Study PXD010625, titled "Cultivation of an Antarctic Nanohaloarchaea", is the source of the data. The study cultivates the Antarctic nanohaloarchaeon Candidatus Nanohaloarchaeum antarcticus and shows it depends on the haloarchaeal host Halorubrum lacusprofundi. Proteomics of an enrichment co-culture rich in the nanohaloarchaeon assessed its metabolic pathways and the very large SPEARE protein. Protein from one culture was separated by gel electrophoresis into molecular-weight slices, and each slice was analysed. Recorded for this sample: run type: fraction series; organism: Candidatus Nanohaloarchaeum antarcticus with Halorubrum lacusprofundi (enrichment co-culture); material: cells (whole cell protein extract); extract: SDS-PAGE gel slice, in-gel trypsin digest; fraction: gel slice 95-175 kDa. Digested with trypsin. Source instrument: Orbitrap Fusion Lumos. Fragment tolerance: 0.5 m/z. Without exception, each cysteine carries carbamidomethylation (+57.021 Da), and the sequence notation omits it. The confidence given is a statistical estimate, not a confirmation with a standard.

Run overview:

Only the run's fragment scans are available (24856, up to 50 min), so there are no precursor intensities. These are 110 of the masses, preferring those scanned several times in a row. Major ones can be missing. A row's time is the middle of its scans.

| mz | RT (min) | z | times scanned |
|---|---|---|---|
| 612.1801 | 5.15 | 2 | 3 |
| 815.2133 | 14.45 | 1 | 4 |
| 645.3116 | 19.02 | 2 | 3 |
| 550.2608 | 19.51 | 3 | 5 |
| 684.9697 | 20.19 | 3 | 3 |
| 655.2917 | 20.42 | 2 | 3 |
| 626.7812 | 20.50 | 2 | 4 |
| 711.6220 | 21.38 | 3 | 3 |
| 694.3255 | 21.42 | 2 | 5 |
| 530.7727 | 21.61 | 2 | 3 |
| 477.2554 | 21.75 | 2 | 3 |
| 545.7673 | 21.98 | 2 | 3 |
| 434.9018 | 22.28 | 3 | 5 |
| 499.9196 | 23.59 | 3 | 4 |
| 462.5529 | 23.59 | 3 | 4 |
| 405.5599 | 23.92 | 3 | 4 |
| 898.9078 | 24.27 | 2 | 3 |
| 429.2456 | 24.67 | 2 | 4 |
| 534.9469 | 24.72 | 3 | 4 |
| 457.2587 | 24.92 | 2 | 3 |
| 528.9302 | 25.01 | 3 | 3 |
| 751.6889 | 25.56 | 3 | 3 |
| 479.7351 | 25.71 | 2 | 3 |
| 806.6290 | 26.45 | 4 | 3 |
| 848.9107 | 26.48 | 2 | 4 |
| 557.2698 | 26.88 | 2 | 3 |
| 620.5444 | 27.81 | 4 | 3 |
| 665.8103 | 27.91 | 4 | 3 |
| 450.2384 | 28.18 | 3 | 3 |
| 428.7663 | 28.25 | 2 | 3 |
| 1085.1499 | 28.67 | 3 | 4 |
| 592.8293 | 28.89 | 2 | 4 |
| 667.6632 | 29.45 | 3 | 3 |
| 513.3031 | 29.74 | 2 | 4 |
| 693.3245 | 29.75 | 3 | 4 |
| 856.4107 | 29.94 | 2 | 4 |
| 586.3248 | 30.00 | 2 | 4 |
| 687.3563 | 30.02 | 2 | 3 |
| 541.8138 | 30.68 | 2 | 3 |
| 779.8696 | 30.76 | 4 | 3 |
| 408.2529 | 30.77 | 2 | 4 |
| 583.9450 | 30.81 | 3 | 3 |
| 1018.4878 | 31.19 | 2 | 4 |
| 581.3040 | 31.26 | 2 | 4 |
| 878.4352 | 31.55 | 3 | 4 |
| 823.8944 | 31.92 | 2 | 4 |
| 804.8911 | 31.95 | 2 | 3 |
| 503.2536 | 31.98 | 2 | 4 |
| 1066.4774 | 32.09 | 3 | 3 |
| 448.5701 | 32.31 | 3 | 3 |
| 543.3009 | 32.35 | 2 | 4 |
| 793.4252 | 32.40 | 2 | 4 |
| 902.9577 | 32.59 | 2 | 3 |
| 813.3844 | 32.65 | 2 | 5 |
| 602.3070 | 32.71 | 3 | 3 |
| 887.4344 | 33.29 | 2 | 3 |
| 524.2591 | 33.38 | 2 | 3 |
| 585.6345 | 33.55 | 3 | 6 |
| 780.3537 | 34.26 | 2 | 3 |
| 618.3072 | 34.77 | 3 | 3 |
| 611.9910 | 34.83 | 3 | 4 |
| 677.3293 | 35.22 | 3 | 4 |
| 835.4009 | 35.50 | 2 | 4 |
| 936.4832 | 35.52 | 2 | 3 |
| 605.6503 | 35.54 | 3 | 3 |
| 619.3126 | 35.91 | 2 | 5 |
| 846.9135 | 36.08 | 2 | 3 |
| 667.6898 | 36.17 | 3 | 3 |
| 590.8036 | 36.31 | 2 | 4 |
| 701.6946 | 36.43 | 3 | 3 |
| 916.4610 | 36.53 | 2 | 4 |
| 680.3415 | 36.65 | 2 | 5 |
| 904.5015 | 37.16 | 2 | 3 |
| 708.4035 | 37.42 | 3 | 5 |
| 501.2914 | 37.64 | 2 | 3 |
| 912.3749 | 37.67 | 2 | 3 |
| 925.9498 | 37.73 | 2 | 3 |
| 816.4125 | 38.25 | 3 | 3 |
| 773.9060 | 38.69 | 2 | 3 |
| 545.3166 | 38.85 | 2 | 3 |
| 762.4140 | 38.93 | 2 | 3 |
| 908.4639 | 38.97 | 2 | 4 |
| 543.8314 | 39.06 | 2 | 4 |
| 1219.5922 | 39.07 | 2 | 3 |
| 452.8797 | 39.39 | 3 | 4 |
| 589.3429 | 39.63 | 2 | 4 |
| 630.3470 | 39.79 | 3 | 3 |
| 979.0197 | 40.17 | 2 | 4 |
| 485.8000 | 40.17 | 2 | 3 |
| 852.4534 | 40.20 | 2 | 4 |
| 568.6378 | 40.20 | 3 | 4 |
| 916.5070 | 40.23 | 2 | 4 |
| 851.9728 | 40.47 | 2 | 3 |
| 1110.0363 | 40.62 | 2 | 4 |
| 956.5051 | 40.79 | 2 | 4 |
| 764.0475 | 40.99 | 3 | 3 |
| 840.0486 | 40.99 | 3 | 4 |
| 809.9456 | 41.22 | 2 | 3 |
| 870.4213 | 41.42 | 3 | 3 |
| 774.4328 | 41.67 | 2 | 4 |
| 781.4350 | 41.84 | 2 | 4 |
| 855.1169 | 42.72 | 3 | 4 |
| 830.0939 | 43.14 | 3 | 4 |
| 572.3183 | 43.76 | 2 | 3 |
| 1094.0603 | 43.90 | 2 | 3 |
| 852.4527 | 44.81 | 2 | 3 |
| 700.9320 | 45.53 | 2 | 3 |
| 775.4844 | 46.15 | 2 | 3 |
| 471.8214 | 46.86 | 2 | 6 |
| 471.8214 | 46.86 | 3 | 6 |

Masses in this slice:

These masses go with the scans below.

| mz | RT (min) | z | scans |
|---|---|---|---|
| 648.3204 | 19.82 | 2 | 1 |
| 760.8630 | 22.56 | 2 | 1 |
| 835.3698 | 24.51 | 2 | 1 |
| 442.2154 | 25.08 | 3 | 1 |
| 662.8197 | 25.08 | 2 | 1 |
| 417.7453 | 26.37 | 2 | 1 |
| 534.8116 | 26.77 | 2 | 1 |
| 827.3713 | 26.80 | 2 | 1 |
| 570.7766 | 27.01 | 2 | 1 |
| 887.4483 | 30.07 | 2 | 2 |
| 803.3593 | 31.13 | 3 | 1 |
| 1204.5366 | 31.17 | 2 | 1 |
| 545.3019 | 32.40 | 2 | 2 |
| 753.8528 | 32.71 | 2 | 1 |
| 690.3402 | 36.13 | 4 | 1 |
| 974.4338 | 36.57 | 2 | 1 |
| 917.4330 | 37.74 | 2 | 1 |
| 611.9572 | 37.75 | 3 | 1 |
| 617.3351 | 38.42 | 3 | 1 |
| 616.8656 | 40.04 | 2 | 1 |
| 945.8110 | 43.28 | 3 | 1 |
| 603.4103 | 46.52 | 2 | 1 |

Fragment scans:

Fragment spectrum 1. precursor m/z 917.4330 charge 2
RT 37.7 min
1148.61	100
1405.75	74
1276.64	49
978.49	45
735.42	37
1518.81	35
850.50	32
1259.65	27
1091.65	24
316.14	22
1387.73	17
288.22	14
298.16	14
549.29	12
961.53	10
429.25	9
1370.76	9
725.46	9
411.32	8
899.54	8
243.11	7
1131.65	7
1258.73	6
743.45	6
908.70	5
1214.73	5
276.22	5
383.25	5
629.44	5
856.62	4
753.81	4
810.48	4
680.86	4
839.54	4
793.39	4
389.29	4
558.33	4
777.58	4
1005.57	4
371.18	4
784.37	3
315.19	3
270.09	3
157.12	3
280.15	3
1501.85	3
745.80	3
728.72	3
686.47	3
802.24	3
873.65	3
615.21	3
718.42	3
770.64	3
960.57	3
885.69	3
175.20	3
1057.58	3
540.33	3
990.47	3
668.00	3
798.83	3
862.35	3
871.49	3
Proposed sequence: EWIEQGLQDWCITR [99%]
Assignments:
1148.61	100 (y(9))
1405.75	74 (y(11))
1276.64	49 (y(10))
978.49	45 (y(7))
735.42	37 (y(5))
1518.81	35 (y(12))
850.50	32 (y(6))
1259.65	27 (y(10)-17)
1091.65	24 (y(8))
316.14	22 (b(2))
1387.73	17 (y(11)-18)
288.22	14 (a(2))
298.16	14 (b(2)-18)
549.29	12 (y(4))
961.53	10 (y(7)-17)
429.25	9 (b(3))
1370.76	9 (?)
725.46	9 (b(6)-18)
411.32	8 (b(3)-18)
899.54	8 (?)
243.11	7 (?)
1131.65	7 (y(9)-17)
1258.73	6 (y(10)-18)
743.45	6 (b(6))
908.70	5 (?)
1214.73	5 (?)
276.22	5 (y(2))
383.25	5 (?)
629.44	5 (?)
856.62	4 (b(7))
753.81	4 (?)
810.48	4 (?)
680.86	4 (?)
839.54	4 (b(7)-17)
793.39	4 (?)
389.29	4 (y(3))
558.33	4 (b(4))
777.58	4 (?)
1005.57	4 (?)
371.18	4 (?)
784.37	3 (?)
315.19	3 (?)
270.09	3 (?)
157.12	3 (y(1)-18)
280.15	3 (?)
1501.85	3 (y(12)-17)
745.80	3 (?)
728.72	3 (?)
686.47	3 (b(5))
802.24	3 (?)
873.65	3 (?)
615.21	3 (?)
718.42	3 (y(5)-17)
770.64	3 (?)
960.57	3 (y(7)-18)
885.69	3 (?)
175.20	3 (y(1))
1057.58	3 (?)
540.33	3 (b(4)-18)
990.47	3 (?)
668.00	3 (?)
798.83	3 (?)
862.35	3 (?)
871.49	3 (?)

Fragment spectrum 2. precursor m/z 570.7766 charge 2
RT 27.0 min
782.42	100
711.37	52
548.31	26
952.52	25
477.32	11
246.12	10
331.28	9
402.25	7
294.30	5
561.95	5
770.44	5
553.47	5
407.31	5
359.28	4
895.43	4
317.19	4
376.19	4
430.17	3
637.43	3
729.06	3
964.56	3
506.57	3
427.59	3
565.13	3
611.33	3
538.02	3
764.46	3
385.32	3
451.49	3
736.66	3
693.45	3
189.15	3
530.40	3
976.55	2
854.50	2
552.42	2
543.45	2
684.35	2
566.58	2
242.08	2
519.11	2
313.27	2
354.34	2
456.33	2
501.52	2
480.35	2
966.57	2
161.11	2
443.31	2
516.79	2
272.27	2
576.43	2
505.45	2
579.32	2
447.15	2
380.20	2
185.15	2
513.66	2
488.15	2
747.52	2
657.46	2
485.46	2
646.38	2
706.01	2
Proposed sequence: GMGIAYATSNR [99%]
Assignments:
782.42	100 (y(7))
711.37	52 (y(6))
548.31	26 (y(5))
952.52	25 (y(9))
477.32	11 (y(4))
246.12	10 (b(3))
331.28	9 (a(4))
402.25	7 (a(5))
294.30	5 (?)
561.95	5 (?)
770.44	5 (?)
553.47	5 (?)
407.31	5 (?)
359.28	4 (?)
895.43	4 (y(8))
317.19	4 (?)
376.19	4 (y(3))
430.17	3 (b(5))
637.43	3 (?)
729.06	3 (?)
964.56	3 (?)
506.57	3 (?)
427.59	3 (?)
565.13	3 (?)
611.33	3 (?)
538.02	3 (?)
764.46	3 (y(7)-18)
385.32	3 (?)
451.49	3 (?)
736.66	3 (?)
693.45	3 (y(6)-18)
189.15	3 (b(2))
530.40	3 (?)
976.55	2 (?)
854.50	2 (?)
552.42	2 (?)
543.45	2 (?)
684.35	2 (?)
566.58	2 (?)
242.08	2 (?)
519.11	2 (?)
313.27	2 (?)
354.34	2 (?)
456.33	2 (?)
501.52	2 (?)
480.35	2 (?)
966.57	2 (b(10))
161.11	2 (a(2))
443.31	2 (?)
516.79	2 (?)
272.27	2 (?)
576.43	2 (?)
505.45	2 (?)
579.32	2 (?)
447.15	2 (?)
380.20	2 (?)
185.15	2 (?)
513.66	2 (?)
488.15	2 (?)
747.52	2 (?)
657.46	2 (?)
485.46	2 (?)
646.38	2 (b(7)-18)
706.01	2 (?)

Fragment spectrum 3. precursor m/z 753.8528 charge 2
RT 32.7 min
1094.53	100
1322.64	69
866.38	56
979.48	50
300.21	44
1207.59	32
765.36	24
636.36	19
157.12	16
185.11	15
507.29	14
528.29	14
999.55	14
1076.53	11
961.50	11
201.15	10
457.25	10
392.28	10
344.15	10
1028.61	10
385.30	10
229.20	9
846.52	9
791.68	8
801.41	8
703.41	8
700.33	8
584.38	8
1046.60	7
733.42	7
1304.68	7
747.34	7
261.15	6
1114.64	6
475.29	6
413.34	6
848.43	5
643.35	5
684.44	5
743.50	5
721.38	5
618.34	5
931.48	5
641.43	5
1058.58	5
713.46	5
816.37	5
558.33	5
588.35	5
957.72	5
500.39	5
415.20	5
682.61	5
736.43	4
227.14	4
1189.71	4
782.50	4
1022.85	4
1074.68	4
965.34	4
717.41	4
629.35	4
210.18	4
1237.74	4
Proposed sequence: ALDIDLTEEDMNK [50%]; or ALDLDLTEEDMNK [50%]
Assignments (best match):
1094.53	100 (y(9))
1322.64	69 (y(11))
866.38	56 (y(7))
979.48	50 (y(8))
300.21	44 (b(3))
1207.59	32 (y(10))
765.36	24 (y(6))
636.36	19 (y(5))
157.12	16 (a(2))
185.11	15 (b(2))
507.29	14 (y(4))
528.29	14 (b(5))
999.55	14 (?)
1076.53	11 (y(9)-18)
961.50	11 (y(8)-18)
201.15	10 (?)
457.25	10 (?)
392.28	10 (y(3))
344.15	10 (?)
1028.61	10 (?)
385.30	10 (a(4))
229.20	9 (?)
846.52	9 (?)
791.68	8 (?)
801.41	8 (?)
703.41	8 (?)
700.33	8 (?)
584.38	8 (?)
1046.60	7 (?)
733.42	7 (?)
1304.68	7 (y(11)-18)
747.34	7 (y(6)-18)
261.15	6 (y(2))
1114.64	6 (?)
475.29	6 (?)
413.34	6 (b(4))
848.43	5 (y(7)-18)
643.35	5 (?)
684.44	5 (?)
743.50	5 (?)
721.38	5 (?)
618.34	5 (y(5)-18)
931.48	5 (?)
641.43	5 (b(6))
1058.58	5 (?)
713.46	5 (?)
816.37	5 (?)
558.33	5 (?)
588.35	5 (?)
957.72	5 (?)
500.39	5 (a(5))
415.20	5 (?)
682.61	5 (?)
736.43	4 (?)
227.14	4 (?)
1189.71	4 (y(10)-18)
782.50	4 (?)
1022.85	4 (?)
1074.68	4 (?)
965.34	4 (?)
717.41	4 (?)
629.35	4 (?)
210.18	4 (?)
1237.74	4 (?)

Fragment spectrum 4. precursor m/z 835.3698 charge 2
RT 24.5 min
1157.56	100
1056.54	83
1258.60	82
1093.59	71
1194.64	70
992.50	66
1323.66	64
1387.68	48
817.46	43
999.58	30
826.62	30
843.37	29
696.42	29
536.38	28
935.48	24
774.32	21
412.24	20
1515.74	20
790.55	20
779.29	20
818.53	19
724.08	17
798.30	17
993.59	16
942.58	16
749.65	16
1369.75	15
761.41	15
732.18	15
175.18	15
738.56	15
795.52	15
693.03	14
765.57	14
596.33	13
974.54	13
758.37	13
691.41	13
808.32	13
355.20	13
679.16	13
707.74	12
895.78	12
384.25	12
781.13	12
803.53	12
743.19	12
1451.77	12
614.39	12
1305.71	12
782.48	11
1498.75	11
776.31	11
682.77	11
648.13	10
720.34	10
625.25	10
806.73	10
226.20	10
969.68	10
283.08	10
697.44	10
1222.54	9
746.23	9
Proposed sequence: GPQETTGGVM(+15.99)CPTYR [99%]
Assignments:
1157.56	100 (y(10))
1056.54	83 (y(9))
1258.60	82 (y(11))
1093.59	71 (?)
1194.64	70 (?)
992.50	66 (?)
1323.66	64 (?)
1387.68	48 (y(12))
817.46	43 (?)
999.58	30 (y(8))
826.62	30 (prec-18(2+))
843.37	29 (y(6))
696.42	29 (y(5))
536.38	28 (y(4))
935.48	24 (?)
774.32	21 (?)
412.24	20 (b(4))
1515.74	20 (y(13))
790.55	20 (?)
779.29	20 (?)
818.53	19 (?)
724.08	17 (?)
798.30	17 (?)
993.59	16 (?)
942.58	16 (y(7))
749.65	16 (?)
1369.75	15 (?)
761.41	15 (?)
732.18	15 (?)
175.18	15 (y(1))
738.56	15 (?)
795.52	15 (?)
693.03	14 (?)
765.57	14 (?)
596.33	13 (b(6)-18)
974.54	13 (b(10))
758.37	13 (y(13)(2+))
691.41	13 (?)
808.32	13 (?)
355.20	13 (?)
679.16	13 (?)
707.74	12 (?)
895.78	12 (?)
384.25	12 (a(4))
781.13	12 (?)
803.53	12 (?)
743.19	12 (?)
1451.77	12 (?)
614.39	12 (b(6))
1305.71	12 (?)
782.48	11 (?)
1498.75	11 (y(13)-17)
776.31	11 (?)
682.77	11 (?)
648.13	10 (?)
720.34	10 (?)
625.25	10 (?)
806.73	10 (?)
226.20	10 (?)
969.68	10 (?)
283.08	10 (b(3))
697.44	10 (y(5) isotope)
1222.54	9 (?)
746.23	9 (?)

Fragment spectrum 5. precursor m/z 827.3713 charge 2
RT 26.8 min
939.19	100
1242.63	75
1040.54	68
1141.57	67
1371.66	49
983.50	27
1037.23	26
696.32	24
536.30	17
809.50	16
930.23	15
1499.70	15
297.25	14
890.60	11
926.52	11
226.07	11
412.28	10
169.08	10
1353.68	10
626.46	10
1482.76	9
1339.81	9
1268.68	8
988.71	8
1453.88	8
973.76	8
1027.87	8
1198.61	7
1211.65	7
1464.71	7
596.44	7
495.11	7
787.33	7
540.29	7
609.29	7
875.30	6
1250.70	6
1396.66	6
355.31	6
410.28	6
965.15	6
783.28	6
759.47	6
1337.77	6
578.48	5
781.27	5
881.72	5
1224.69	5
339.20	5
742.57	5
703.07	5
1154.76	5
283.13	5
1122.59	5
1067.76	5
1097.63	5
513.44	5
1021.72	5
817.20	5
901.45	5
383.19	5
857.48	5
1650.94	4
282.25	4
Against scan 4, this peptide measures about 16.00 Da lighter. Recurring here: that scan's b(3), b(4), y(4) and y(5). Shifted by that mass: that scan's y(7) to 926.52, y(8) to 983.50, y(9) to 1040.54, y(10) to 1141.57, y(11) to 1242.63.
Proposed sequence: GPQETTGGVMCPTYR [99%]
Assignments:
939.19	100 (?)
1242.63	75 (y(11))
1040.54	68 (y(9))
1141.57	67 (y(10))
1371.66	49 (y(12))
983.50	27 (y(8))
1037.23	26 (?)
696.32	24 (y(5))
536.30	17 (y(4))
809.50	16 (b(9)-18)
930.23	15 (?)
1499.70	15 (y(13))
297.25	14 (?)
890.60	11 (?)
926.52	11 (y(7))
226.07	11 (?)
412.28	10 (b(4))
169.08	10 (?)
1353.68	10 (y(12)-18)
626.46	10 (?)
1482.76	9 (y(13)-17)
1339.81	9 (?)
1268.68	8 (?)
988.71	8 (?)
1453.88	8 (?)
973.76	8 (?)
1027.87	8 (?)
1198.61	7 (b(12)-17)
1211.65	7 (?)
1464.71	7 (?)
596.44	7 (b(6)-18)
495.11	7 (?)
787.33	7 (?)
540.29	7 (?)
609.29	7 (?)
875.30	6 (?)
1250.70	6 (?)
1396.66	6 (?)
355.31	6 (?)
410.28	6 (?)
965.15	6 (?)
783.28	6 (?)
759.47	6 (?)
1337.77	6 (?)
578.48	5 (?)
781.27	5 (?)
881.72	5 (?)
1224.69	5 (y(11)-18)
339.20	5 (?)
742.57	5 (?)
703.07	5 (?)
1154.76	5 (?)
283.13	5 (b(3))
1122.59	5 (?)
1067.76	5 (?)
1097.63	5 (?)
513.44	5 (b(5))
1021.72	5 (?)
817.20	5 (?)
901.45	5 (?)
383.19	5 (?)
857.48	5 (?)
1650.94	4 (?)
282.25	4 (?)

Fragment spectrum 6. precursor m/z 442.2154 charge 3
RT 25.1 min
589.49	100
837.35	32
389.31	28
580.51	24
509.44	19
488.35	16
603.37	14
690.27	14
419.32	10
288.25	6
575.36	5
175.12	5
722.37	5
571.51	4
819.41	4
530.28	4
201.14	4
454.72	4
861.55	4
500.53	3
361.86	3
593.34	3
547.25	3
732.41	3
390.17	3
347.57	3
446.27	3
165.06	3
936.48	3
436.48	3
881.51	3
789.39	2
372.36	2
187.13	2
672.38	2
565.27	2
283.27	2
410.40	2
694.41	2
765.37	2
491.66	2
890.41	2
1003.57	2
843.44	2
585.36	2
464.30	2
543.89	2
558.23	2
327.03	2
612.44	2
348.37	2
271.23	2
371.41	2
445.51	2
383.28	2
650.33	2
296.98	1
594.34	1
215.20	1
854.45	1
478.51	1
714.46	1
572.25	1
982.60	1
Proposed sequence: FCREEDVTLR [99%]
Assignments:
589.49	100 (y(9)(2+))
837.35	32 (b(6))
389.31	28 (y(3))
580.51	24 (y(9)-18(2+))
509.44	19 (y(8)(2+))
488.35	16 (y(4))
603.37	14 (y(5))
690.27	14 (?)
419.32	10 (b(6)(2+))
288.25	6 (y(2))
575.36	5 (b(4)-18)
175.12	5 (y(1))
722.37	5 (b(5))
571.51	4 (?)
819.41	4 (b(6)-18)
530.28	4 (?)
201.14	4 (?)
454.72	4 (?)
861.55	4 (y(7))
500.53	3 (?)
361.86	3 (b(5)(2+))
593.34	3 (b(4))
547.25	3 (?)
732.41	3 (y(6))
390.17	3 (y(3) isotope)
347.57	3 (?)
446.27	3 (b(3)-18)
165.06	3 (?)
936.48	3 (b(7))
436.48	3 (?)
881.51	3 (?)
789.39	2 (?)
372.36	2 (y(3)-17)
187.13	2 (?)
672.38	2 (?)
565.27	2 (a(4))
283.27	2 (?)
410.40	2 (?)
694.41	2 (?)
765.37	2 (?)
491.66	2 (?)
890.41	2 (?)
1003.57	2 (?)
843.44	2 (?)
585.36	2 (?)
464.30	2 (?)
543.89	2 (?)
558.23	2 (?)
327.03	2 (?)
612.44	2 (?)
348.37	2 (?)
271.23	2 (?)
371.41	2 (?)
445.51	2 (?)
383.28	2 (?)
650.33	2 (?)
296.98	1 (?)
594.34	1 (b(4) isotope)
215.20	1 (?)
854.45	1 (?)
478.51	1 (?)
714.46	1 (?)
572.25	1 (?)
982.60	1 (?)

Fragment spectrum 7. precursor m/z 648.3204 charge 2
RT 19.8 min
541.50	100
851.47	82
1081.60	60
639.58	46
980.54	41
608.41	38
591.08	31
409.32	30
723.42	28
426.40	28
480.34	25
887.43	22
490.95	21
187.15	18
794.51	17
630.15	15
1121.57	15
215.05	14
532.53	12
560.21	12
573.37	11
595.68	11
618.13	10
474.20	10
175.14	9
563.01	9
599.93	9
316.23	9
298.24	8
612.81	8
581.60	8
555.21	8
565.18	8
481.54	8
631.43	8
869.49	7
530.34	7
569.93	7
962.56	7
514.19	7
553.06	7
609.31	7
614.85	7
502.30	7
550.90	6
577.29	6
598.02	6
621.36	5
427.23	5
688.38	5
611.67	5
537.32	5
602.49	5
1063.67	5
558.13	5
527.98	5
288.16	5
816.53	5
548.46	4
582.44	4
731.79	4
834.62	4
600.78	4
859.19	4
Proposed sequence: DVTEGADKAPHR [99%]
Assignments:
541.50	100 (y(10)(2+))
851.47	82 (y(8))
1081.60	60 (y(10))
639.58	46 (prec-18(2+))
980.54	41 (y(9))
608.41	38 (y(5))
591.08	31 (y(11)(2+))
409.32	30 (y(3))
723.42	28 (y(6))
426.40	28 (y(8)(2+))
480.34	25 (y(4))
887.43	22 (b(9))
490.95	21 (y(9)(2+))
187.15	18 (a(2))
794.51	17 (y(7))
630.15	15 (?)
1121.57	15 (b(11))
215.05	14 (b(2))
532.53	12 (y(10)-18(2+))
560.21	12 (?)
573.37	11 (b(6))
595.68	11 (?)
618.13	10 (?)
474.20	10 (a(5))
175.14	9 (y(1))
563.01	9 (?)
599.93	9 (?)
316.23	9 (b(3))
298.24	8 (b(3)-18)
612.81	8 (?)
581.60	8 (?)
555.21	8 (b(6)-18)
565.18	8 (?)
481.54	8 (y(4) isotope)
631.43	8 (?)
869.49	7 (b(9)-18)
530.34	7 (?)
569.93	7 (?)
962.56	7 (y(9)-18)
514.19	7 (?)
553.06	7 (?)
609.31	7 (y(5) isotope)
614.85	7 (?)
502.30	7 (b(5))
550.90	6 (?)
577.29	6 (?)
598.02	6 (?)
621.36	5 (?)
427.23	5 (?)
688.38	5 (b(7))
611.67	5 (?)
537.32	5 (?)
602.49	5 (?)
1063.67	5 (y(10)-18)
558.13	5 (?)
527.98	5 (?)
288.16	5 (a(3))
816.53	5 (b(8))
548.46	4 (?)
582.44	4 (?)
731.79	4 (?)
834.62	4 (?)
600.78	4 (?)
859.19	4 (?)

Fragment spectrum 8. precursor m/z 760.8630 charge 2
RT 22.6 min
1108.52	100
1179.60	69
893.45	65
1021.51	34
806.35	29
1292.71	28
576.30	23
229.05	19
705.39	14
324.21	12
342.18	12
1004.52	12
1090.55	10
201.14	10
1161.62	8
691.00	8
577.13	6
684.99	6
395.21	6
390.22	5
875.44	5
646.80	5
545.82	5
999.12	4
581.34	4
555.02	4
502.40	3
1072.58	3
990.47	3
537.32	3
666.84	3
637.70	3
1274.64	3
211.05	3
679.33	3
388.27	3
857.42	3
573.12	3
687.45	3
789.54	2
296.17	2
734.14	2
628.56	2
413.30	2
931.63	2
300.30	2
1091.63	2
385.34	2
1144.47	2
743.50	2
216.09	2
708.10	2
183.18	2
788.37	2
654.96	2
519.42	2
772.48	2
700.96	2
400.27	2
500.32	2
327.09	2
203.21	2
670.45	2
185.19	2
Proposed sequence: EVLASQSTEGENTR [99%]
Assignments:
1108.52	100 (y(10))
1179.60	69 (y(11))
893.45	65 (y(8))
1021.51	34 (y(9))
806.35	29 (y(7))
1292.71	28 (y(12))
576.30	23 (y(5))
229.05	19 (b(2))
705.39	14 (y(6))
324.21	12 (b(3)-18)
342.18	12 (b(3))
1004.52	12 (y(9)-17)
1090.55	10 (y(10)-18)
201.14	10 (a(2))
1161.62	8 (y(11)-18)
691.00	8 (?)
577.13	6 (y(5) isotope)
684.99	6 (?)
395.21	6 (?)
390.22	5 (y(3))
875.44	5 (y(8)-18)
646.80	5 (y(12)(2+))
545.82	5 (y(10)-18(2+))
999.12	4 (?)
581.34	4 (y(11)-18(2+))
555.02	4 (y(10)(2+))
502.40	3 (?)
1072.58	3 (?)
990.47	3 (?)
537.32	3 (?)
666.84	3 (?)
637.70	3 (?)
1274.64	3 (y(12)-18)
211.05	3 (b(2)-18)
679.33	3 (?)
388.27	3 (?)
857.42	3 (?)
573.12	3 (?)
687.45	3 (?)
789.54	2 (?)
296.17	2 (?)
734.14	2 (?)
628.56	2 (?)
413.30	2 (b(4))
931.63	2 (?)
300.30	2 (?)
1091.63	2 (y(10)-18 isotope)
385.34	2 (a(4))
1144.47	2 (?)
743.50	2 (?)
216.09	2 (?)
708.10	2 (?)
183.18	2 (?)
788.37	2 (?)
654.96	2 (?)
519.42	2 (?)
772.48	2 (?)
700.96	2 (?)
400.27	2 (?)
500.32	2 (b(5))
327.09	2 (?)
203.21	2 (?)
670.45	2 (?)
185.19	2 (?)

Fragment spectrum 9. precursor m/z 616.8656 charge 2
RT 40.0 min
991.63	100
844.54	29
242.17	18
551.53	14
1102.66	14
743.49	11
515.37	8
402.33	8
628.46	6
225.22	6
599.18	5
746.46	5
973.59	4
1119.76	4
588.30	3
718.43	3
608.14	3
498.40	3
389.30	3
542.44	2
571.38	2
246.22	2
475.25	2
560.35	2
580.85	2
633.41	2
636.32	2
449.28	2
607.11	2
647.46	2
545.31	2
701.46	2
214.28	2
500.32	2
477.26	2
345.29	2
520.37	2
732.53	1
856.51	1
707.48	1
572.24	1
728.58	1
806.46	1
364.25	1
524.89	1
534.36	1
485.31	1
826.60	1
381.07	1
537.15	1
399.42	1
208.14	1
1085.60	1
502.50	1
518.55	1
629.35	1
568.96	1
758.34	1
Proposed sequence: LQFTDILGVVK [99%]
Assignments:
991.63	100 (y(9))
844.54	29 (y(8))
242.17	18 (b(2))
551.53	14 (y(10)-18(2+))
1102.66	14 (y(10)-17)
743.49	11 (y(7))
515.37	8 (y(5))
402.33	8 (y(4))
628.46	6 (y(6))
225.22	6 (b(2)-17)
599.18	5 (?)
746.46	5 (?)
973.59	4 (y(9)-18)
1119.76	4 (y(10))
588.30	3 (b(5)-17)
718.43	3 (b(6))
608.14	3 (prec-18(2+))
498.40	3 (y(5)-17)
389.30	3 (b(3))
542.44	2 (?)
571.38	2 (?)
246.22	2 (y(2))
475.25	2 (?)
560.35	2 (y(10)(2+))
580.85	2 (?)
633.41	2 (?)
636.32	2 (?)
449.28	2 (?)
607.11	2 (?)
647.46	2 (?)
545.31	2 (?)
701.46	2 (?)
214.28	2 (?)
500.32	2 (?)
477.26	2 (?)
345.29	2 (?)
520.37	2 (?)
732.53	1 (?)
856.51	1 (?)
707.48	1 (?)
572.24	1 (?)
728.58	1 (?)
806.46	1 (?)
364.25	1 (?)
524.89	1 (?)
534.36	1 (?)
485.31	1 (?)
826.60	1 (?)
381.07	1 (?)
537.15	1 (?)
399.42	1 (?)
208.14	1 (?)
1085.60	1 (?)
502.50	1 (?)
518.55	1 (?)
629.35	1 (y(6) isotope)
568.96	1 (?)
758.34	1 (?)

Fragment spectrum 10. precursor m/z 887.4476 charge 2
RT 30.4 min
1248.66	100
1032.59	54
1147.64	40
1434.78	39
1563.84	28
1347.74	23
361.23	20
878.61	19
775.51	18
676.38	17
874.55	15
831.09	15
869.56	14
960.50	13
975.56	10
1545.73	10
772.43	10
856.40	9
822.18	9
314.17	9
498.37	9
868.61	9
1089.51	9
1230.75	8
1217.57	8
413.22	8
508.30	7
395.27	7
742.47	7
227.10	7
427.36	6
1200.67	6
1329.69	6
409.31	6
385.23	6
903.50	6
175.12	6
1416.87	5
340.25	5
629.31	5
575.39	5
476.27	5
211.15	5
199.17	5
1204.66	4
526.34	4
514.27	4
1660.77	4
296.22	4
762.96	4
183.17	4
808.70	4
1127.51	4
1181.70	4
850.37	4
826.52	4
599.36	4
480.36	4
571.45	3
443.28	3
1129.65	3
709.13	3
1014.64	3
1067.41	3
Proposed sequence: LPESVTDGTVVTVDGER [99%]
Assignments:
1248.66	100 (y(12))
1032.59	54 (y(10))
1147.64	40 (y(11))
1434.78	39 (y(14))
1563.84	28 (y(15))
1347.74	23 (y(13))
361.23	20 (y(3))
878.61	19 (prec-18(2+))
775.51	18 (y(7))
676.38	17 (y(6))
874.55	15 (y(8))
831.09	15 (y(16)(2+))
869.56	14 (?)
960.50	13 (?)
975.56	10 (y(9))
1545.73	10 (y(15)-18)
772.43	10 (?)
856.40	9 (?)
822.18	9 (y(16)-18(2+))
314.17	9 (?)
498.37	9 (a(5))
868.61	9 (?)
1089.51	9 (?)
1230.75	8 (?)
1217.57	8 (?)
413.22	8 (?)
508.30	7 (b(5)-18)
395.27	7 (?)
742.47	7 (b(7))
227.10	7 (?)
427.36	6 (b(4))
1200.67	6 (?)
1329.69	6 (y(13)-18)
409.31	6 (b(4)-18)
385.23	6 (?)
903.50	6 (?)
175.12	6 (y(1))
1416.87	5 (y(14)-18)
340.25	5 (b(3))
629.31	5 (?)
575.39	5 (y(5))
476.27	5 (y(4))
211.15	5 (b(2))
199.17	5 (?)
1204.66	4 (?)
526.34	4 (b(5))
514.27	4 (?)
1660.77	4 (y(16))
296.22	4 (?)
762.96	4 (?)
183.17	4 (a(2))
808.70	4 (?)
1127.51	4 (?)
1181.70	4 (b(12)-18)
850.37	4 (?)
826.52	4 (?)
599.36	4 (a(6))
480.36	4 (?)
571.45	3 (?)
443.28	3 (?)
1129.65	3 (y(11)-18)
709.13	3 (?)
1014.64	3 (y(10)-18)
1067.41	3 (?)

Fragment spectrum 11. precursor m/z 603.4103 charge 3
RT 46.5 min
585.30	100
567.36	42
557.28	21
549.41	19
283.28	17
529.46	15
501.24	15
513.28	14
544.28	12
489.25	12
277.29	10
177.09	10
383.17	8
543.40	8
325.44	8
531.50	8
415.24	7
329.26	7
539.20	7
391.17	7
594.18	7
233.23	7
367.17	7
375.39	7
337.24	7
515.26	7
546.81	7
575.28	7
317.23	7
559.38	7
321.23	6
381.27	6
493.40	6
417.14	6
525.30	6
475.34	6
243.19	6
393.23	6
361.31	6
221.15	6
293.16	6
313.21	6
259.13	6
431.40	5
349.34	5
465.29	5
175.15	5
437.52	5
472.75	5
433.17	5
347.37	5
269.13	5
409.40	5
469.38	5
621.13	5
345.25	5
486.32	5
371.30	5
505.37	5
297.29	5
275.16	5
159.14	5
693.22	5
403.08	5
Proposed sequence: unknown

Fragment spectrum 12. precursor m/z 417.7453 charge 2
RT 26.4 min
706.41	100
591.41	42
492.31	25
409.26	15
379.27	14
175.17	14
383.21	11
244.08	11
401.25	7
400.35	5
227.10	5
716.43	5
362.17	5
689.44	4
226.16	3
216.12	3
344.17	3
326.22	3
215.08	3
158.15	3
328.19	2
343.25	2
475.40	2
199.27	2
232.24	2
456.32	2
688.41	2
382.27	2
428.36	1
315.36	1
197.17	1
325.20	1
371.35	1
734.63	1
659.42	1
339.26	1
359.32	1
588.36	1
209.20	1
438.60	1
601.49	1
Proposed sequence: KDVLFGR [99%]
Assignments:
706.41	100 (y(6))
591.41	42 (y(5))
492.31	25 (y(4))
409.26	15 (?)
379.27	14 (y(3))
175.17	14 (y(1))
383.21	11 (?)
244.08	11 (b(2))
401.25	7 (?)
400.35	5 (?)
227.10	5 (b(2)-17)
716.43	5 (?)
362.17	5 (y(3)-17)
689.44	4 (y(6)-17)
226.16	3 (b(2)-18)
216.12	3 (a(2))
344.17	3 (?)
326.22	3 (b(3)-17)
215.08	3 (y(2)-17)
158.15	3 (y(1)-17)
328.19	2 (?)
343.25	2 (b(3))
475.40	2 (y(4)-17)
199.27	2 (?)
232.24	2 (?)
456.32	2 (?)
688.41	2 (?)
382.27	2 (?)
428.36	1 (?)
315.36	1 (?)
197.17	1 (?)
325.20	1 (?)
371.35	1 (?)
734.63	1 (?)
659.42	1 (?)
339.26	1 (?)
359.32	1 (?)
588.36	1 (?)
209.20	1 (?)
438.60	1 (?)
601.49	1 (?)

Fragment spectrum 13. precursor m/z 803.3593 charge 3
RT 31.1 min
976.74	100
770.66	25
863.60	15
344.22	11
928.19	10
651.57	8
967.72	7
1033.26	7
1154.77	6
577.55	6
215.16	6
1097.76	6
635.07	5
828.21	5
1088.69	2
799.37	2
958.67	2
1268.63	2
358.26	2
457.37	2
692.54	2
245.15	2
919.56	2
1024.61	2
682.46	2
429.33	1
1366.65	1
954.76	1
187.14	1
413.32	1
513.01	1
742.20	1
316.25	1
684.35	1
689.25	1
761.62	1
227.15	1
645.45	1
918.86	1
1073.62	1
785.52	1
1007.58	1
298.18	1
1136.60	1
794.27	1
Proposed sequence: VDELPEADGVDDEGREYWTGR [99%]
Assignments:
976.74	100 (y(17)(2+))
770.66	25 (y(13)(2+) or y(20)(3+))
863.60	15 (y(15)(2+))
344.22	11 (b(3))
928.19	10 (y(16)(2+))
651.57	8 (y(17)(3+))
967.72	7 (?)
1033.26	7 (y(18)(2+))
1154.77	6 (?)
577.55	6 (y(9)(2+))
215.16	6 (b(2))
1097.76	6 (y(19)(2+))
635.07	5 (y(10)(2+))
828.21	5 (y(14)(2+))
1088.69	2 (y(19)-18(2+))
799.37	2 (b(15)(2+))
958.67	2 (?)
1268.63	2 (y(10))
358.26	2 (?)
457.37	2 (b(4))
692.54	2 (?)
245.15	2 (?)
919.56	2 (?)
1024.61	2 (?)
682.46	2 (?)
429.33	1 (?)
1366.65	1 (?)
954.76	1 (?)
187.14	1 (?)
413.32	1 (?)
513.01	1 (?)
742.20	1 (?)
316.25	1 (?)
684.35	1 (?)
689.25	1 (?)
761.62	1 (?)
227.15	1 (?)
645.45	1 (?)
918.86	1 (?)
1073.62	1 (?)
785.52	1 (?)
1007.58	1 (?)
298.18	1 (?)
1136.60	1 (?)
794.27	1 (?)

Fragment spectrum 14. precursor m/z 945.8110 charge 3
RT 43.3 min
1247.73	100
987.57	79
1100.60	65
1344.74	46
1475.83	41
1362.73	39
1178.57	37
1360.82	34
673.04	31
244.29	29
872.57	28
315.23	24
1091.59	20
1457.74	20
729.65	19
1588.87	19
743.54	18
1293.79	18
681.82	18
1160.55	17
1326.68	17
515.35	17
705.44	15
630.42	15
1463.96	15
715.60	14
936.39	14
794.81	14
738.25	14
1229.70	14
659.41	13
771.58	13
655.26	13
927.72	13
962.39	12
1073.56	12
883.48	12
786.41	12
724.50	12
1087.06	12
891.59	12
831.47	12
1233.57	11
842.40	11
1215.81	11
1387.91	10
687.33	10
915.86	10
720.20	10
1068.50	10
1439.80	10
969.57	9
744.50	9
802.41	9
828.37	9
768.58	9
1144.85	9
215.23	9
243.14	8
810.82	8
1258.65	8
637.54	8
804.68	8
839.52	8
Proposed sequence: EIFEDAKEESPSIIFIDELDSIAPK [99%]
Assignments:
1247.73	100 (y(11))
987.57	79 (y(9))
1100.60	65 (y(10))
1344.74	46 (?)
1475.83	41 (b(13))
1362.73	39 (b(12))
1178.57	37 (b(10))
1360.82	34 (y(12))
673.04	31 (b(12)-18(2+))
244.29	29 (y(2))
872.57	28 (y(8))
315.23	24 (y(3))
1091.59	20 (b(9))
1457.74	20 (b(13)-18)
729.65	19 (?)
1588.87	19 (b(14))
743.54	18 (y(7))
1293.79	18 (?)
681.82	18 (b(12)(2+))
1160.55	17 (b(10)-18)
1326.68	17 (?)
515.35	17 (y(5))
705.44	15 (b(6))
630.42	15 (y(6))
1463.96	15 (?)
715.60	14 (?)
936.39	14 (?)
794.81	14 (?)
738.25	14 (?)
1229.70	14 (y(11)-18)
659.41	13 (?)
771.58	13 (?)
655.26	13 (?)
927.72	13 (?)
962.39	12 (b(8))
1073.56	12 (b(9)-18)
883.48	12 (?)
786.41	12 (?)
724.50	12 (?)
1087.06	12 (?)
891.59	12 (?)
831.47	12 (?)
1233.57	11 (?)
842.40	11 (?)
1215.81	11 (?)
1387.91	10 (?)
687.33	10 (b(6)-18)
915.86	10 (?)
720.20	10 (?)
1068.50	10 (?)
1439.80	10 (?)
969.57	9 (y(9)-18)
744.50	9 (y(7) isotope)
802.41	9 (?)
828.37	9 (?)
768.58	9 (?)
1144.85	9 (?)
215.23	9 (a(2))
243.14	8 (b(2))
810.82	8 (?)
1258.65	8 (b(11)-17)
637.54	8 (?)
804.68	8 (?)
839.52	8 (?)

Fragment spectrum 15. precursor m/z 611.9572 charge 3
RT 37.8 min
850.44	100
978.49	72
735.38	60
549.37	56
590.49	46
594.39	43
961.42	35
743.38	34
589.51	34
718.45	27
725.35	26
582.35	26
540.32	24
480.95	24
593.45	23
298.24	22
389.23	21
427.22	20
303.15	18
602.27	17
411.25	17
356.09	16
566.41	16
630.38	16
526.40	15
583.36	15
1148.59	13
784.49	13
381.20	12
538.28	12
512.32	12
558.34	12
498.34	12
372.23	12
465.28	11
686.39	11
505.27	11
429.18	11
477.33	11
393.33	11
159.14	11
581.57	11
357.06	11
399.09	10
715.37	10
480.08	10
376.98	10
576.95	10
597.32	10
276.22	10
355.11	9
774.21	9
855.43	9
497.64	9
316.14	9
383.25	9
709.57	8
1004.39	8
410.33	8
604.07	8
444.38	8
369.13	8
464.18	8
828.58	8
Same neutral mass as scan 1, in a different charge state and at about the same time. Shared peaks include that scan's b(6), y(2), y(3), y(4), y(5), y(6), y(7) and y(9).
Proposed sequence: EWIEQGLQDWCITR [99%]
Assignments:
850.44	100 (y(6))
978.49	72 (y(7))
735.38	60 (y(5))
549.37	56 (y(4))
590.49	46 (?)
594.39	43 (?)
961.42	35 (y(7)-17)
743.38	34 (b(6))
589.51	34 (?)
718.45	27 (?)
725.35	26 (b(6)-18)
582.35	26 (?)
540.32	24 (b(4)-18)
480.95	24 (y(7)-18(2+))
593.45	23 (?)
298.24	22 (b(2)-18)
389.23	21 (y(3))
427.22	20 (?)
303.15	18 (?)
602.27	17 (?)
411.25	17 (b(3)-18)
356.09	16 (?)
566.41	16 (?)
630.38	16 (?)
526.40	15 (?)
583.36	15 (?)
1148.59	13 (y(9))
784.49	13 (?)
381.20	12 (?)
538.28	12 (?)
512.32	12 (?)
558.34	12 (b(4))
498.34	12 (?)
372.23	12 (y(3)-17 or b(6)(2+))
465.28	11 (?)
686.39	11 (b(5))
505.27	11 (?)
429.18	11 (?)
477.33	11 (?)
393.33	11 (?)
159.14	11 (Imm-W)
581.57	11 (?)
357.06	11 (?)
399.09	10 (?)
715.37	10 (a(6))
480.08	10 (?)
376.98	10 (?)
576.95	10 (?)
597.32	10 (?)
276.22	10 (y(2))
355.11	9 (?)
774.21	9 (?)
855.43	9 (?)
497.64	9 (?)
316.14	9 (b(2))
383.25	9 (?)
709.57	8 (?)
1004.39	8 (?)
410.33	8 (?)
604.07	8 (?)
444.38	8 (?)
369.13	8 (?)
464.18	8 (?)
828.58	8 (a(7))

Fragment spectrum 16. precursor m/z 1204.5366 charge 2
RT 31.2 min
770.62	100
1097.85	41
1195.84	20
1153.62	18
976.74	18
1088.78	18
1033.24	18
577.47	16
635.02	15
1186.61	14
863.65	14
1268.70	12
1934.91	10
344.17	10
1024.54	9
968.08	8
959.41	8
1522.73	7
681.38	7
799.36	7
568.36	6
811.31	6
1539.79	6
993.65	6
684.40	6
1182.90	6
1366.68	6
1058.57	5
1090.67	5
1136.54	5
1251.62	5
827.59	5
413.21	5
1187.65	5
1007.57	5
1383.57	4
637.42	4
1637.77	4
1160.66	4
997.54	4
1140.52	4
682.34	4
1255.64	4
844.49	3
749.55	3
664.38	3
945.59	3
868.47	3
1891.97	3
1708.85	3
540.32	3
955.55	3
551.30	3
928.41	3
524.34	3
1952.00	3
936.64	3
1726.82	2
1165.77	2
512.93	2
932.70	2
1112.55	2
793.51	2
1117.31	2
The same neutral mass as scan 13, in a different charge state and at about the same time. The peaks in common include that scan's b(3), b(15)(2+), y(10), y(10)(2+), y(15)(2+), y(17)(2+), y(18)(2+) and y(19)(2+).
Proposed sequence: VDELPEADGVDDEGREYWTGR [99%]
Assignments:
770.62	100 (y(13)(2+))
1097.85	41 (y(19)(2+))
1195.84	20 (prec-18(2+))
1153.62	18 (y(9))
976.74	18 (y(17)(2+))
1088.78	18 (?)
1033.24	18 (y(18)(2+))
577.47	16 (?)
635.02	15 (y(10)(2+))
1186.61	14 (?)
863.65	14 (y(15)(2+))
1268.70	12 (y(10))
1934.91	10 (y(17)-17)
344.17	10 (b(3))
1024.54	9 (y(8))
968.08	8 (?)
959.41	8 (?)
1522.73	7 (y(13)-17)
681.38	7 (?)
799.36	7 (b(15)(2+))
568.36	6 (?)
811.31	6 (y(6))
1539.79	6 (y(13))
993.65	6 (?)
684.40	6 (?)
1182.90	6 (?)
1366.68	6 (?)
1058.57	5 (?)
1090.67	5 (?)
1136.54	5 (y(9)-17)
1251.62	5 (y(10)-17)
827.59	5 (?)
413.21	5 (?)
1187.65	5 (?)
1007.57	5 (?)
1383.57	4 (y(11))
637.42	4 (?)
1637.77	4 (y(14)-17)
1160.66	4 (?)
997.54	4 (a(10))
1140.52	4 (b(11))
682.34	4 (y(5))
1255.64	4 (b(12))
844.49	3 (?)
749.55	3 (?)
664.38	3 (y(5)-18)
945.59	3 (?)
868.47	3 (?)
1891.97	3 (?)
1708.85	3 (?)
540.32	3 (?)
955.55	3 (?)
551.30	3 (?)
928.41	3 (?)
524.34	3 (?)
1952.00	3 (y(17))
936.64	3 (?)
1726.82	2 (b(16))
1165.77	2 (?)
512.93	2 (?)
932.70	2 (?)
1112.55	2 (a(11))
793.51	2 (y(6)-18)
1117.31	2 (?)

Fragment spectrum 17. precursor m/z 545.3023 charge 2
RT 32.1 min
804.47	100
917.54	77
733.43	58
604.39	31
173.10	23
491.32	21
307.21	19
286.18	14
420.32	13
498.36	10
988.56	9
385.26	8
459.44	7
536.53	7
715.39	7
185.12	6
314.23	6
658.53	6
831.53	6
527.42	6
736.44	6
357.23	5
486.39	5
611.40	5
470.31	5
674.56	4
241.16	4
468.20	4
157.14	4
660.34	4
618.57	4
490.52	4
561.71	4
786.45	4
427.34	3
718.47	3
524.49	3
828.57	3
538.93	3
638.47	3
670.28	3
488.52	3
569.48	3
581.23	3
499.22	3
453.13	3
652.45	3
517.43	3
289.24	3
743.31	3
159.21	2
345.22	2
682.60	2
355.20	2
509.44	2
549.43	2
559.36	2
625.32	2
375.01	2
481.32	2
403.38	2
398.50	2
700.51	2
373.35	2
Proposed sequence: TALAELAICK [99%]
Assignments:
804.47	100 (y(7))
917.54	77 (y(8))
733.43	58 (y(6))
604.39	31 (y(5))
173.10	23 (b(2))
491.32	21 (y(4))
307.21	19 (y(2))
286.18	14 (b(3))
420.32	13 (y(3))
498.36	10 (?)
988.56	9 (y(9))
385.26	8 (?)
459.44	7 (?)
536.53	7 (?)
715.39	7 (y(6)-18)
185.12	6 (?)
314.23	6 (?)
658.53	6 (?)
831.53	6 (?)
527.42	6 (?)
736.44	6 (?)
357.23	5 (b(4))
486.39	5 (?)
611.40	5 (?)
470.31	5 (?)
674.56	4 (?)
241.16	4 (?)
468.20	4 (b(5)-18)
157.14	4 (?)
660.34	4 (?)
618.57	4 (?)
490.52	4 (?)
561.71	4 (?)
786.45	4 (y(7)-18)
427.34	3 (?)
718.47	3 (?)
524.49	3 (?)
828.57	3 (?)
538.93	3 (?)
638.47	3 (?)
670.28	3 (?)
488.52	3 (?)
569.48	3 (?)
581.23	3 (?)
499.22	3 (?)
453.13	3 (?)
652.45	3 (b(7)-18)
517.43	3 (?)
289.24	3 (y(2)-18)
743.31	3 (?)
159.21	2 (?)
345.22	2 (?)
682.60	2 (?)
355.20	2 (?)
509.44	2 (?)
549.43	2 (?)
559.36	2 (?)
625.32	2 (?)
375.01	2 (?)
481.32	2 (?)
403.38	2 (?)
398.50	2 (?)
700.51	2 (?)
373.35	2 (?)

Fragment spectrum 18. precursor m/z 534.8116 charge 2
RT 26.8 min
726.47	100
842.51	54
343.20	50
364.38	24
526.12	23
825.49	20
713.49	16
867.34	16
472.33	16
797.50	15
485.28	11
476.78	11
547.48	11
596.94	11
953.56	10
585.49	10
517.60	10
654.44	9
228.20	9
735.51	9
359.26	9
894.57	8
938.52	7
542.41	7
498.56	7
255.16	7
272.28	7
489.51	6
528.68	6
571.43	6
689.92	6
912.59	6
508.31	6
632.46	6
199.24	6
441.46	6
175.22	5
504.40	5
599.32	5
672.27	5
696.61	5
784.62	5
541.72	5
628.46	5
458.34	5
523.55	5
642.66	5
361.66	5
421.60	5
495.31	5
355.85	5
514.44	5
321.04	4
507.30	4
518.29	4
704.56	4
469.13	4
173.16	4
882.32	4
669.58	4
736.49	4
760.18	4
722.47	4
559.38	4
Proposed sequence: LLDRLDAPR [98%]
Assignments:
726.47	100 (b(6))
842.51	54 (y(7))
343.20	50 (y(3))
364.38	24 (y(6)(2+))
526.12	23 (prec-18(2+))
825.49	20 (y(7)-17)
713.49	16 (?)
867.34	16 (?)
472.33	16 (?)
797.50	15 (b(7))
485.28	11 (?)
476.78	11 (?)
547.48	11 (?)
596.94	11 (?)
953.56	10 (?)
585.49	10 (?)
517.60	10 (?)
654.44	9 (?)
228.20	9 (?)
735.51	9 (?)
359.26	9 (?)
894.57	8 (b(8))
938.52	7 (y(8)-17)
542.41	7 (?)
498.56	7 (?)
255.16	7 (y(2)-17)
272.28	7 (y(2))
489.51	6 (?)
528.68	6 (?)
571.43	6 (y(5))
689.92	6 (?)
912.59	6 (?)
508.31	6 (?)
632.46	6 (?)
199.24	6 (a(2))
441.46	6 (?)
175.22	5 (y(1))
504.40	5 (?)
599.32	5 (?)
672.27	5 (?)
696.61	5 (?)
784.62	5 (?)
541.72	5 (?)
628.46	5 (?)
458.34	5 (y(4))
523.55	5 (?)
642.66	5 (?)
361.66	5 (?)
421.60	5 (?)
495.31	5 (?)
355.85	5 (?)
514.44	5 (?)
321.04	4 (?)
507.30	4 (?)
518.29	4 (?)
704.56	4 (?)
469.13	4 (?)
173.16	4 (?)
882.32	4 (?)
669.58	4 (?)
736.49	4 (?)
760.18	4 (?)
722.47	4 (?)
559.38	4 (?)

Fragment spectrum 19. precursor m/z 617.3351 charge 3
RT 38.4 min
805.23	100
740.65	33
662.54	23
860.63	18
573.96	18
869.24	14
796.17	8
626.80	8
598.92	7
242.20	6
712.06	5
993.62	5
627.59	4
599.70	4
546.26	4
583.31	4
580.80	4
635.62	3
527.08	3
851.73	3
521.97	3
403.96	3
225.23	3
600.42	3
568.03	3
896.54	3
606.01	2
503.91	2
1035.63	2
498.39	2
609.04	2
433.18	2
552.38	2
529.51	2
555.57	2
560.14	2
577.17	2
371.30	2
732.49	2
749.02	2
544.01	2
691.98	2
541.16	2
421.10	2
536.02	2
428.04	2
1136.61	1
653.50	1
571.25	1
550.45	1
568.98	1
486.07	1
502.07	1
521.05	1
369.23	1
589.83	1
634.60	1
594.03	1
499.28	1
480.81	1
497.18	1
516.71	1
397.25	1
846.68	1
Proposed sequence: IQEGVASLGGFAEIFRR [99%]
Assignments:
805.23	100 (y(15)(2+))
740.65	33 (y(14)(2+))
662.54	23 (y(12)(2+))
860.63	18 (?)
573.96	18 (?)
869.24	14 (y(16)(2+))
796.17	8 (y(15)-18(2+))
626.80	8 (y(11)(2+))
598.92	7 (?)
242.20	6 (b(2))
712.06	5 (y(13)(2+))
993.62	5 (?)
627.59	4 (?)
599.70	4 (?)
546.26	4 (?)
583.31	4 (y(10)(2+))
580.80	4 (?)
635.62	3 (?)
527.08	3 (?)
851.73	3 (?)
521.97	3 (?)
403.96	3 (?)
225.23	3 (b(2)-17)
600.42	3 (?)
568.03	3 (?)
896.54	3 (?)
606.01	2 (?)
503.91	2 (?)
1035.63	2 (y(9)-17)
498.39	2 (y(8)(2+))
609.04	2 (?)
433.18	2 (?)
552.38	2 (?)
529.51	2 (?)
555.57	2 (?)
560.14	2 (?)
577.17	2 (?)
371.30	2 (?)
732.49	2 (?)
749.02	2 (?)
544.01	2 (?)
691.98	2 (?)
541.16	2 (?)
421.10	2 (?)
536.02	2 (?)
428.04	2 (?)
1136.61	1 (?)
653.50	1 (?)
571.25	1 (?)
550.45	1 (?)
568.98	1 (?)
486.07	1 (?)
502.07	1 (?)
521.05	1 (?)
369.23	1 (?)
589.83	1 (?)
634.60	1 (?)
594.03	1 (?)
499.28	1 (?)
480.81	1 (?)
497.18	1 (?)
516.71	1 (?)
397.25	1 (?)
846.68	1 (?)

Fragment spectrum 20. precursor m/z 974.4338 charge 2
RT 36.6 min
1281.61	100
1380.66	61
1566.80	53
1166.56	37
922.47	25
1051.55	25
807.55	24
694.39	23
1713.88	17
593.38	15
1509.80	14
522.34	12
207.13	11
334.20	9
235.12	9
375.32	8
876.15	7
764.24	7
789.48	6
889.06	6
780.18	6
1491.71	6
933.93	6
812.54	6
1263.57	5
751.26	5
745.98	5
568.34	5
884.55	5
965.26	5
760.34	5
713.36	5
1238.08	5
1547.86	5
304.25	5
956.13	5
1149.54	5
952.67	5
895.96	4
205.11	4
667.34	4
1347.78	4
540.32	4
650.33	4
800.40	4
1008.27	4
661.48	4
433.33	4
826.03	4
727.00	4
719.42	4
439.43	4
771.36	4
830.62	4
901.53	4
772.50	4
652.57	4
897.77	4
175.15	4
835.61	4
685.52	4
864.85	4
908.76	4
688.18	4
Proposed sequence: AYFGEVDDEDLTAFAER [99%]
Assignments:
1281.61	100 (y(11))
1380.66	61 (y(12))
1566.80	53 (y(14))
1166.56	37 (y(10))
922.47	25 (y(8))
1051.55	25 (y(9))
807.55	24 (y(7))
694.39	23 (y(6))
1713.88	17 (y(15))
593.38	15 (y(5))
1509.80	14 (y(13))
522.34	12 (y(4))
207.13	11 (a(2))
334.20	9 (?)
235.12	9 (b(2))
375.32	8 (y(3))
876.15	7 (?)
764.24	7 (b(7)-18)
789.48	6 (y(7)-18)
889.06	6 (?)
780.18	6 (?)
1491.71	6 (y(13)-18)
933.93	6 (?)
812.54	6 (?)
1263.57	5 (y(11)-18)
751.26	5 (?)
745.98	5 (?)
568.34	5 (b(5))
884.55	5 (?)
965.26	5 (?)
760.34	5 (?)
713.36	5 (?)
1238.08	5 (?)
1547.86	5 (?)
304.25	5 (y(2))
956.13	5 (?)
1149.54	5 (y(10)-17)
952.67	5 (?)
895.96	4 (?)
205.11	4 (?)
667.34	4 (b(6))
1347.78	4 (?)
540.32	4 (a(5))
650.33	4 (b(6)-17)
800.40	4 (?)
1008.27	4 (?)
661.48	4 (?)
433.33	4 (?)
826.03	4 (?)
727.00	4 (?)
719.42	4 (?)
439.43	4 (?)
771.36	4 (?)
830.62	4 (?)
901.53	4 (?)
772.50	4 (?)
652.57	4 (?)
897.77	4 (?)
175.15	4 (y(1))
835.61	4 (?)
685.52	4 (?)
864.85	4 (?)
908.76	4 (?)
688.18	4 (?)

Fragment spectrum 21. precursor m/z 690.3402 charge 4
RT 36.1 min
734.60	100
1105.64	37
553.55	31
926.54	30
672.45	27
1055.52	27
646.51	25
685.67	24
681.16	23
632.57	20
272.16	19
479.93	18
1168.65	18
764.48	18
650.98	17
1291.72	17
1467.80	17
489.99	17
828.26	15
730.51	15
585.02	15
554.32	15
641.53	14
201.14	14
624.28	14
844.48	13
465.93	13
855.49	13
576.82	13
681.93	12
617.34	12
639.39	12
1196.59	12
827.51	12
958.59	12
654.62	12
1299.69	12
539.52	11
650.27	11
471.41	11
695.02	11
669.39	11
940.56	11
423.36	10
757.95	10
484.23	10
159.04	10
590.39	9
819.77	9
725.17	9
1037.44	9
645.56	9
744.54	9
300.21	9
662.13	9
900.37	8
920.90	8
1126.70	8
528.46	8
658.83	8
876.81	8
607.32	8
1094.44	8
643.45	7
Proposed sequence: DIIQHHTIFWPAMLEATDHTEPR [99%]
Assignments:
734.60	100 (y(13)(2+))
1105.64	37 (b(9))
553.55	31 (b(9)(2+))
926.54	30 (y(8))
672.45	27 (y(17)(3+))
1055.52	27 (y(9))
646.51	25 (b(10)(2+))
685.67	24 (?)
681.16	23 (?)
632.57	20 (?)
272.16	19 (y(2))
479.93	18 (b(8)(2+))
1168.65	18 (y(10))
764.48	18 (?)
650.98	17 (?)
1291.72	17 (b(10))
1467.80	17 (y(13))
489.99	17 (y(13)(3+))
828.26	15 (?)
730.51	15 (b(12)(2+))
585.02	15 (y(10)(2+))
554.32	15 (?)
641.53	14 (y(11)-18(2+))
201.14	14 (a(2) or y(3)(2+))
624.28	14 (?)
844.48	13 (?)
465.93	13 (?)
855.49	13 (y(7))
576.82	13 (?)
681.93	12 (?)
617.34	12 (?)
639.39	12 (y(5))
1196.59	12 (?)
827.51	12 (b(7)-18 or y(14)(2+))
958.59	12 (b(8))
654.62	12 (?)
1299.69	12 (y(11))
539.52	11 (?)
650.27	11 (y(11)(2+))
471.41	11 (?)
695.02	11 (b(11)(2+))
669.39	11 (b(17)(3+))
940.56	11 (b(8)-18)
423.36	10 (b(7)(2+))
757.95	10 (?)
484.23	10 (?)
159.04	10 (Imm-W)
590.39	9 (b(5)-17)
819.77	9 (?)
725.17	9 (?)
1037.44	9 (?)
645.56	9 (?)
744.54	9 (b(6))
300.21	9 (?)
662.13	9 (?)
900.37	8 (?)
920.90	8 (?)
1126.70	8 (?)
528.46	8 (y(9)(2+))
658.83	8 (?)
876.81	8 (?)
607.32	8 (b(5))
1094.44	8 (?)
643.45	7 (?)

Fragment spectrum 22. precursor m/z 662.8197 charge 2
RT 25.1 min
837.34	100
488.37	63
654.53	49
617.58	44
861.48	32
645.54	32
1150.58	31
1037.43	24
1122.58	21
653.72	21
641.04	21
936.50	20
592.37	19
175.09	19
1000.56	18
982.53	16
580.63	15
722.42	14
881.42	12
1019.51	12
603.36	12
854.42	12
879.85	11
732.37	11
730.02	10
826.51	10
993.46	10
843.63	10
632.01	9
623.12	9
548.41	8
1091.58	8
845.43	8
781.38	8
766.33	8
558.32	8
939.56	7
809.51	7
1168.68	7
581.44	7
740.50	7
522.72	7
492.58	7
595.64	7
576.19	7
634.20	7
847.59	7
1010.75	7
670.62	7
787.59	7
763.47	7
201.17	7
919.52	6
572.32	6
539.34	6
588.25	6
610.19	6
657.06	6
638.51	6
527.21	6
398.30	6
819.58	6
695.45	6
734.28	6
Same neutral mass as scan 6, in a different charge state and at about the same time. Recurring here: that scan's b(5), b(6), b(7), y(1), y(4), y(5), y(6) and y(7).
Proposed sequence: FCREEDVTLR [99%]
Assignments:
837.34	100 (b(6))
488.37	63 (y(4))
654.53	49 (?)
617.58	44 (?)
861.48	32 (y(7))
645.54	32 (?)
1150.58	31 (b(9))
1037.43	24 (b(8))
1122.58	21 (a(9))
653.72	21 (prec-18(2+))
641.04	21 (?)
936.50	20 (b(7))
592.37	19 (?)
175.09	19 (y(1))
1000.56	18 (y(8)-17)
982.53	16 (?)
580.63	15 (?)
722.42	14 (b(5))
881.42	12 (?)
1019.51	12 (b(8)-18)
603.36	12 (y(5))
854.42	12 (?)
879.85	11 (?)
732.37	11 (y(6))
730.02	10 (?)
826.51	10 (?)
993.46	10 (?)
843.63	10 (?)
632.01	9 (?)
623.12	9 (?)
548.41	8 (?)
1091.58	8 (?)
845.43	8 (?)
781.38	8 (?)
766.33	8 (?)
558.32	8 (?)
939.56	7 (?)
809.51	7 (?)
1168.68	7 (?)
581.44	7 (?)
740.50	7 (?)
522.72	7 (?)
492.58	7 (?)
595.64	7 (?)
576.19	7 (b(4)-17)
634.20	7 (?)
847.59	7 (?)
1010.75	7 (?)
670.62	7 (?)
787.59	7 (?)
763.47	7 (?)
201.17	7 (?)
919.52	6 (b(7)-17)
572.32	6 (?)
539.34	6 (?)
588.25	6 (?)
610.19	6 (?)
657.06	6 (?)
638.51	6 (?)
527.21	6 (?)
398.30	6 (?)
819.58	6 (?)
695.45	6 (?)
734.28	6 (?)

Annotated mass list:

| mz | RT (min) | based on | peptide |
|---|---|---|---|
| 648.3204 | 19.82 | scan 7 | DVTEGADKAPHR |
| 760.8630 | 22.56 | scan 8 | EVLASQSTEGENTR |
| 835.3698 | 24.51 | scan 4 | GPQETTGGVM(+15.99)CPTYR |
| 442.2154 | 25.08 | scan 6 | FCREEDVTLR |
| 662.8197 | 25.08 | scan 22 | FCREEDVTLR |
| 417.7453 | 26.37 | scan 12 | KDVLFGR |
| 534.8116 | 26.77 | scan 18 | LLDRLDAPR |
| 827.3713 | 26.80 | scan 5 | GPQETTGGVMCPTYR |
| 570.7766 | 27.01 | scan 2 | GMGIAYATSNR |
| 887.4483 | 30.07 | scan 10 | LPESVTDGTVVTVDGER |
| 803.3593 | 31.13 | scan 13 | VDELPEADGVDDEGREYWTGR |
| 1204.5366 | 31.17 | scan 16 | VDELPEADGVDDEGREYWTGR |
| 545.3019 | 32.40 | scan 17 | TALAELAICK |
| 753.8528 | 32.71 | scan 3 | ALDIDLTEEDMNK (I or L uncertain) |
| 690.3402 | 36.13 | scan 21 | DIIQHHTIFWPAMLEATDHTEPR |
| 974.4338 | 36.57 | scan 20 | AYFGEVDDEDLTAFAER |
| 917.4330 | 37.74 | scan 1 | EWIEQGLQDWCITR |
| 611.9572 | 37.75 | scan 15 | EWIEQGLQDWCITR |
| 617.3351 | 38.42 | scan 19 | IQEGVASLGGFAEIFRR |
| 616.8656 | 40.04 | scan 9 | LQFTDILGVVK |
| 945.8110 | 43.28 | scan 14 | EIFEDAKEESPSIIFIDELDSIAPK |
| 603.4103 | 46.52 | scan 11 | unlabelled |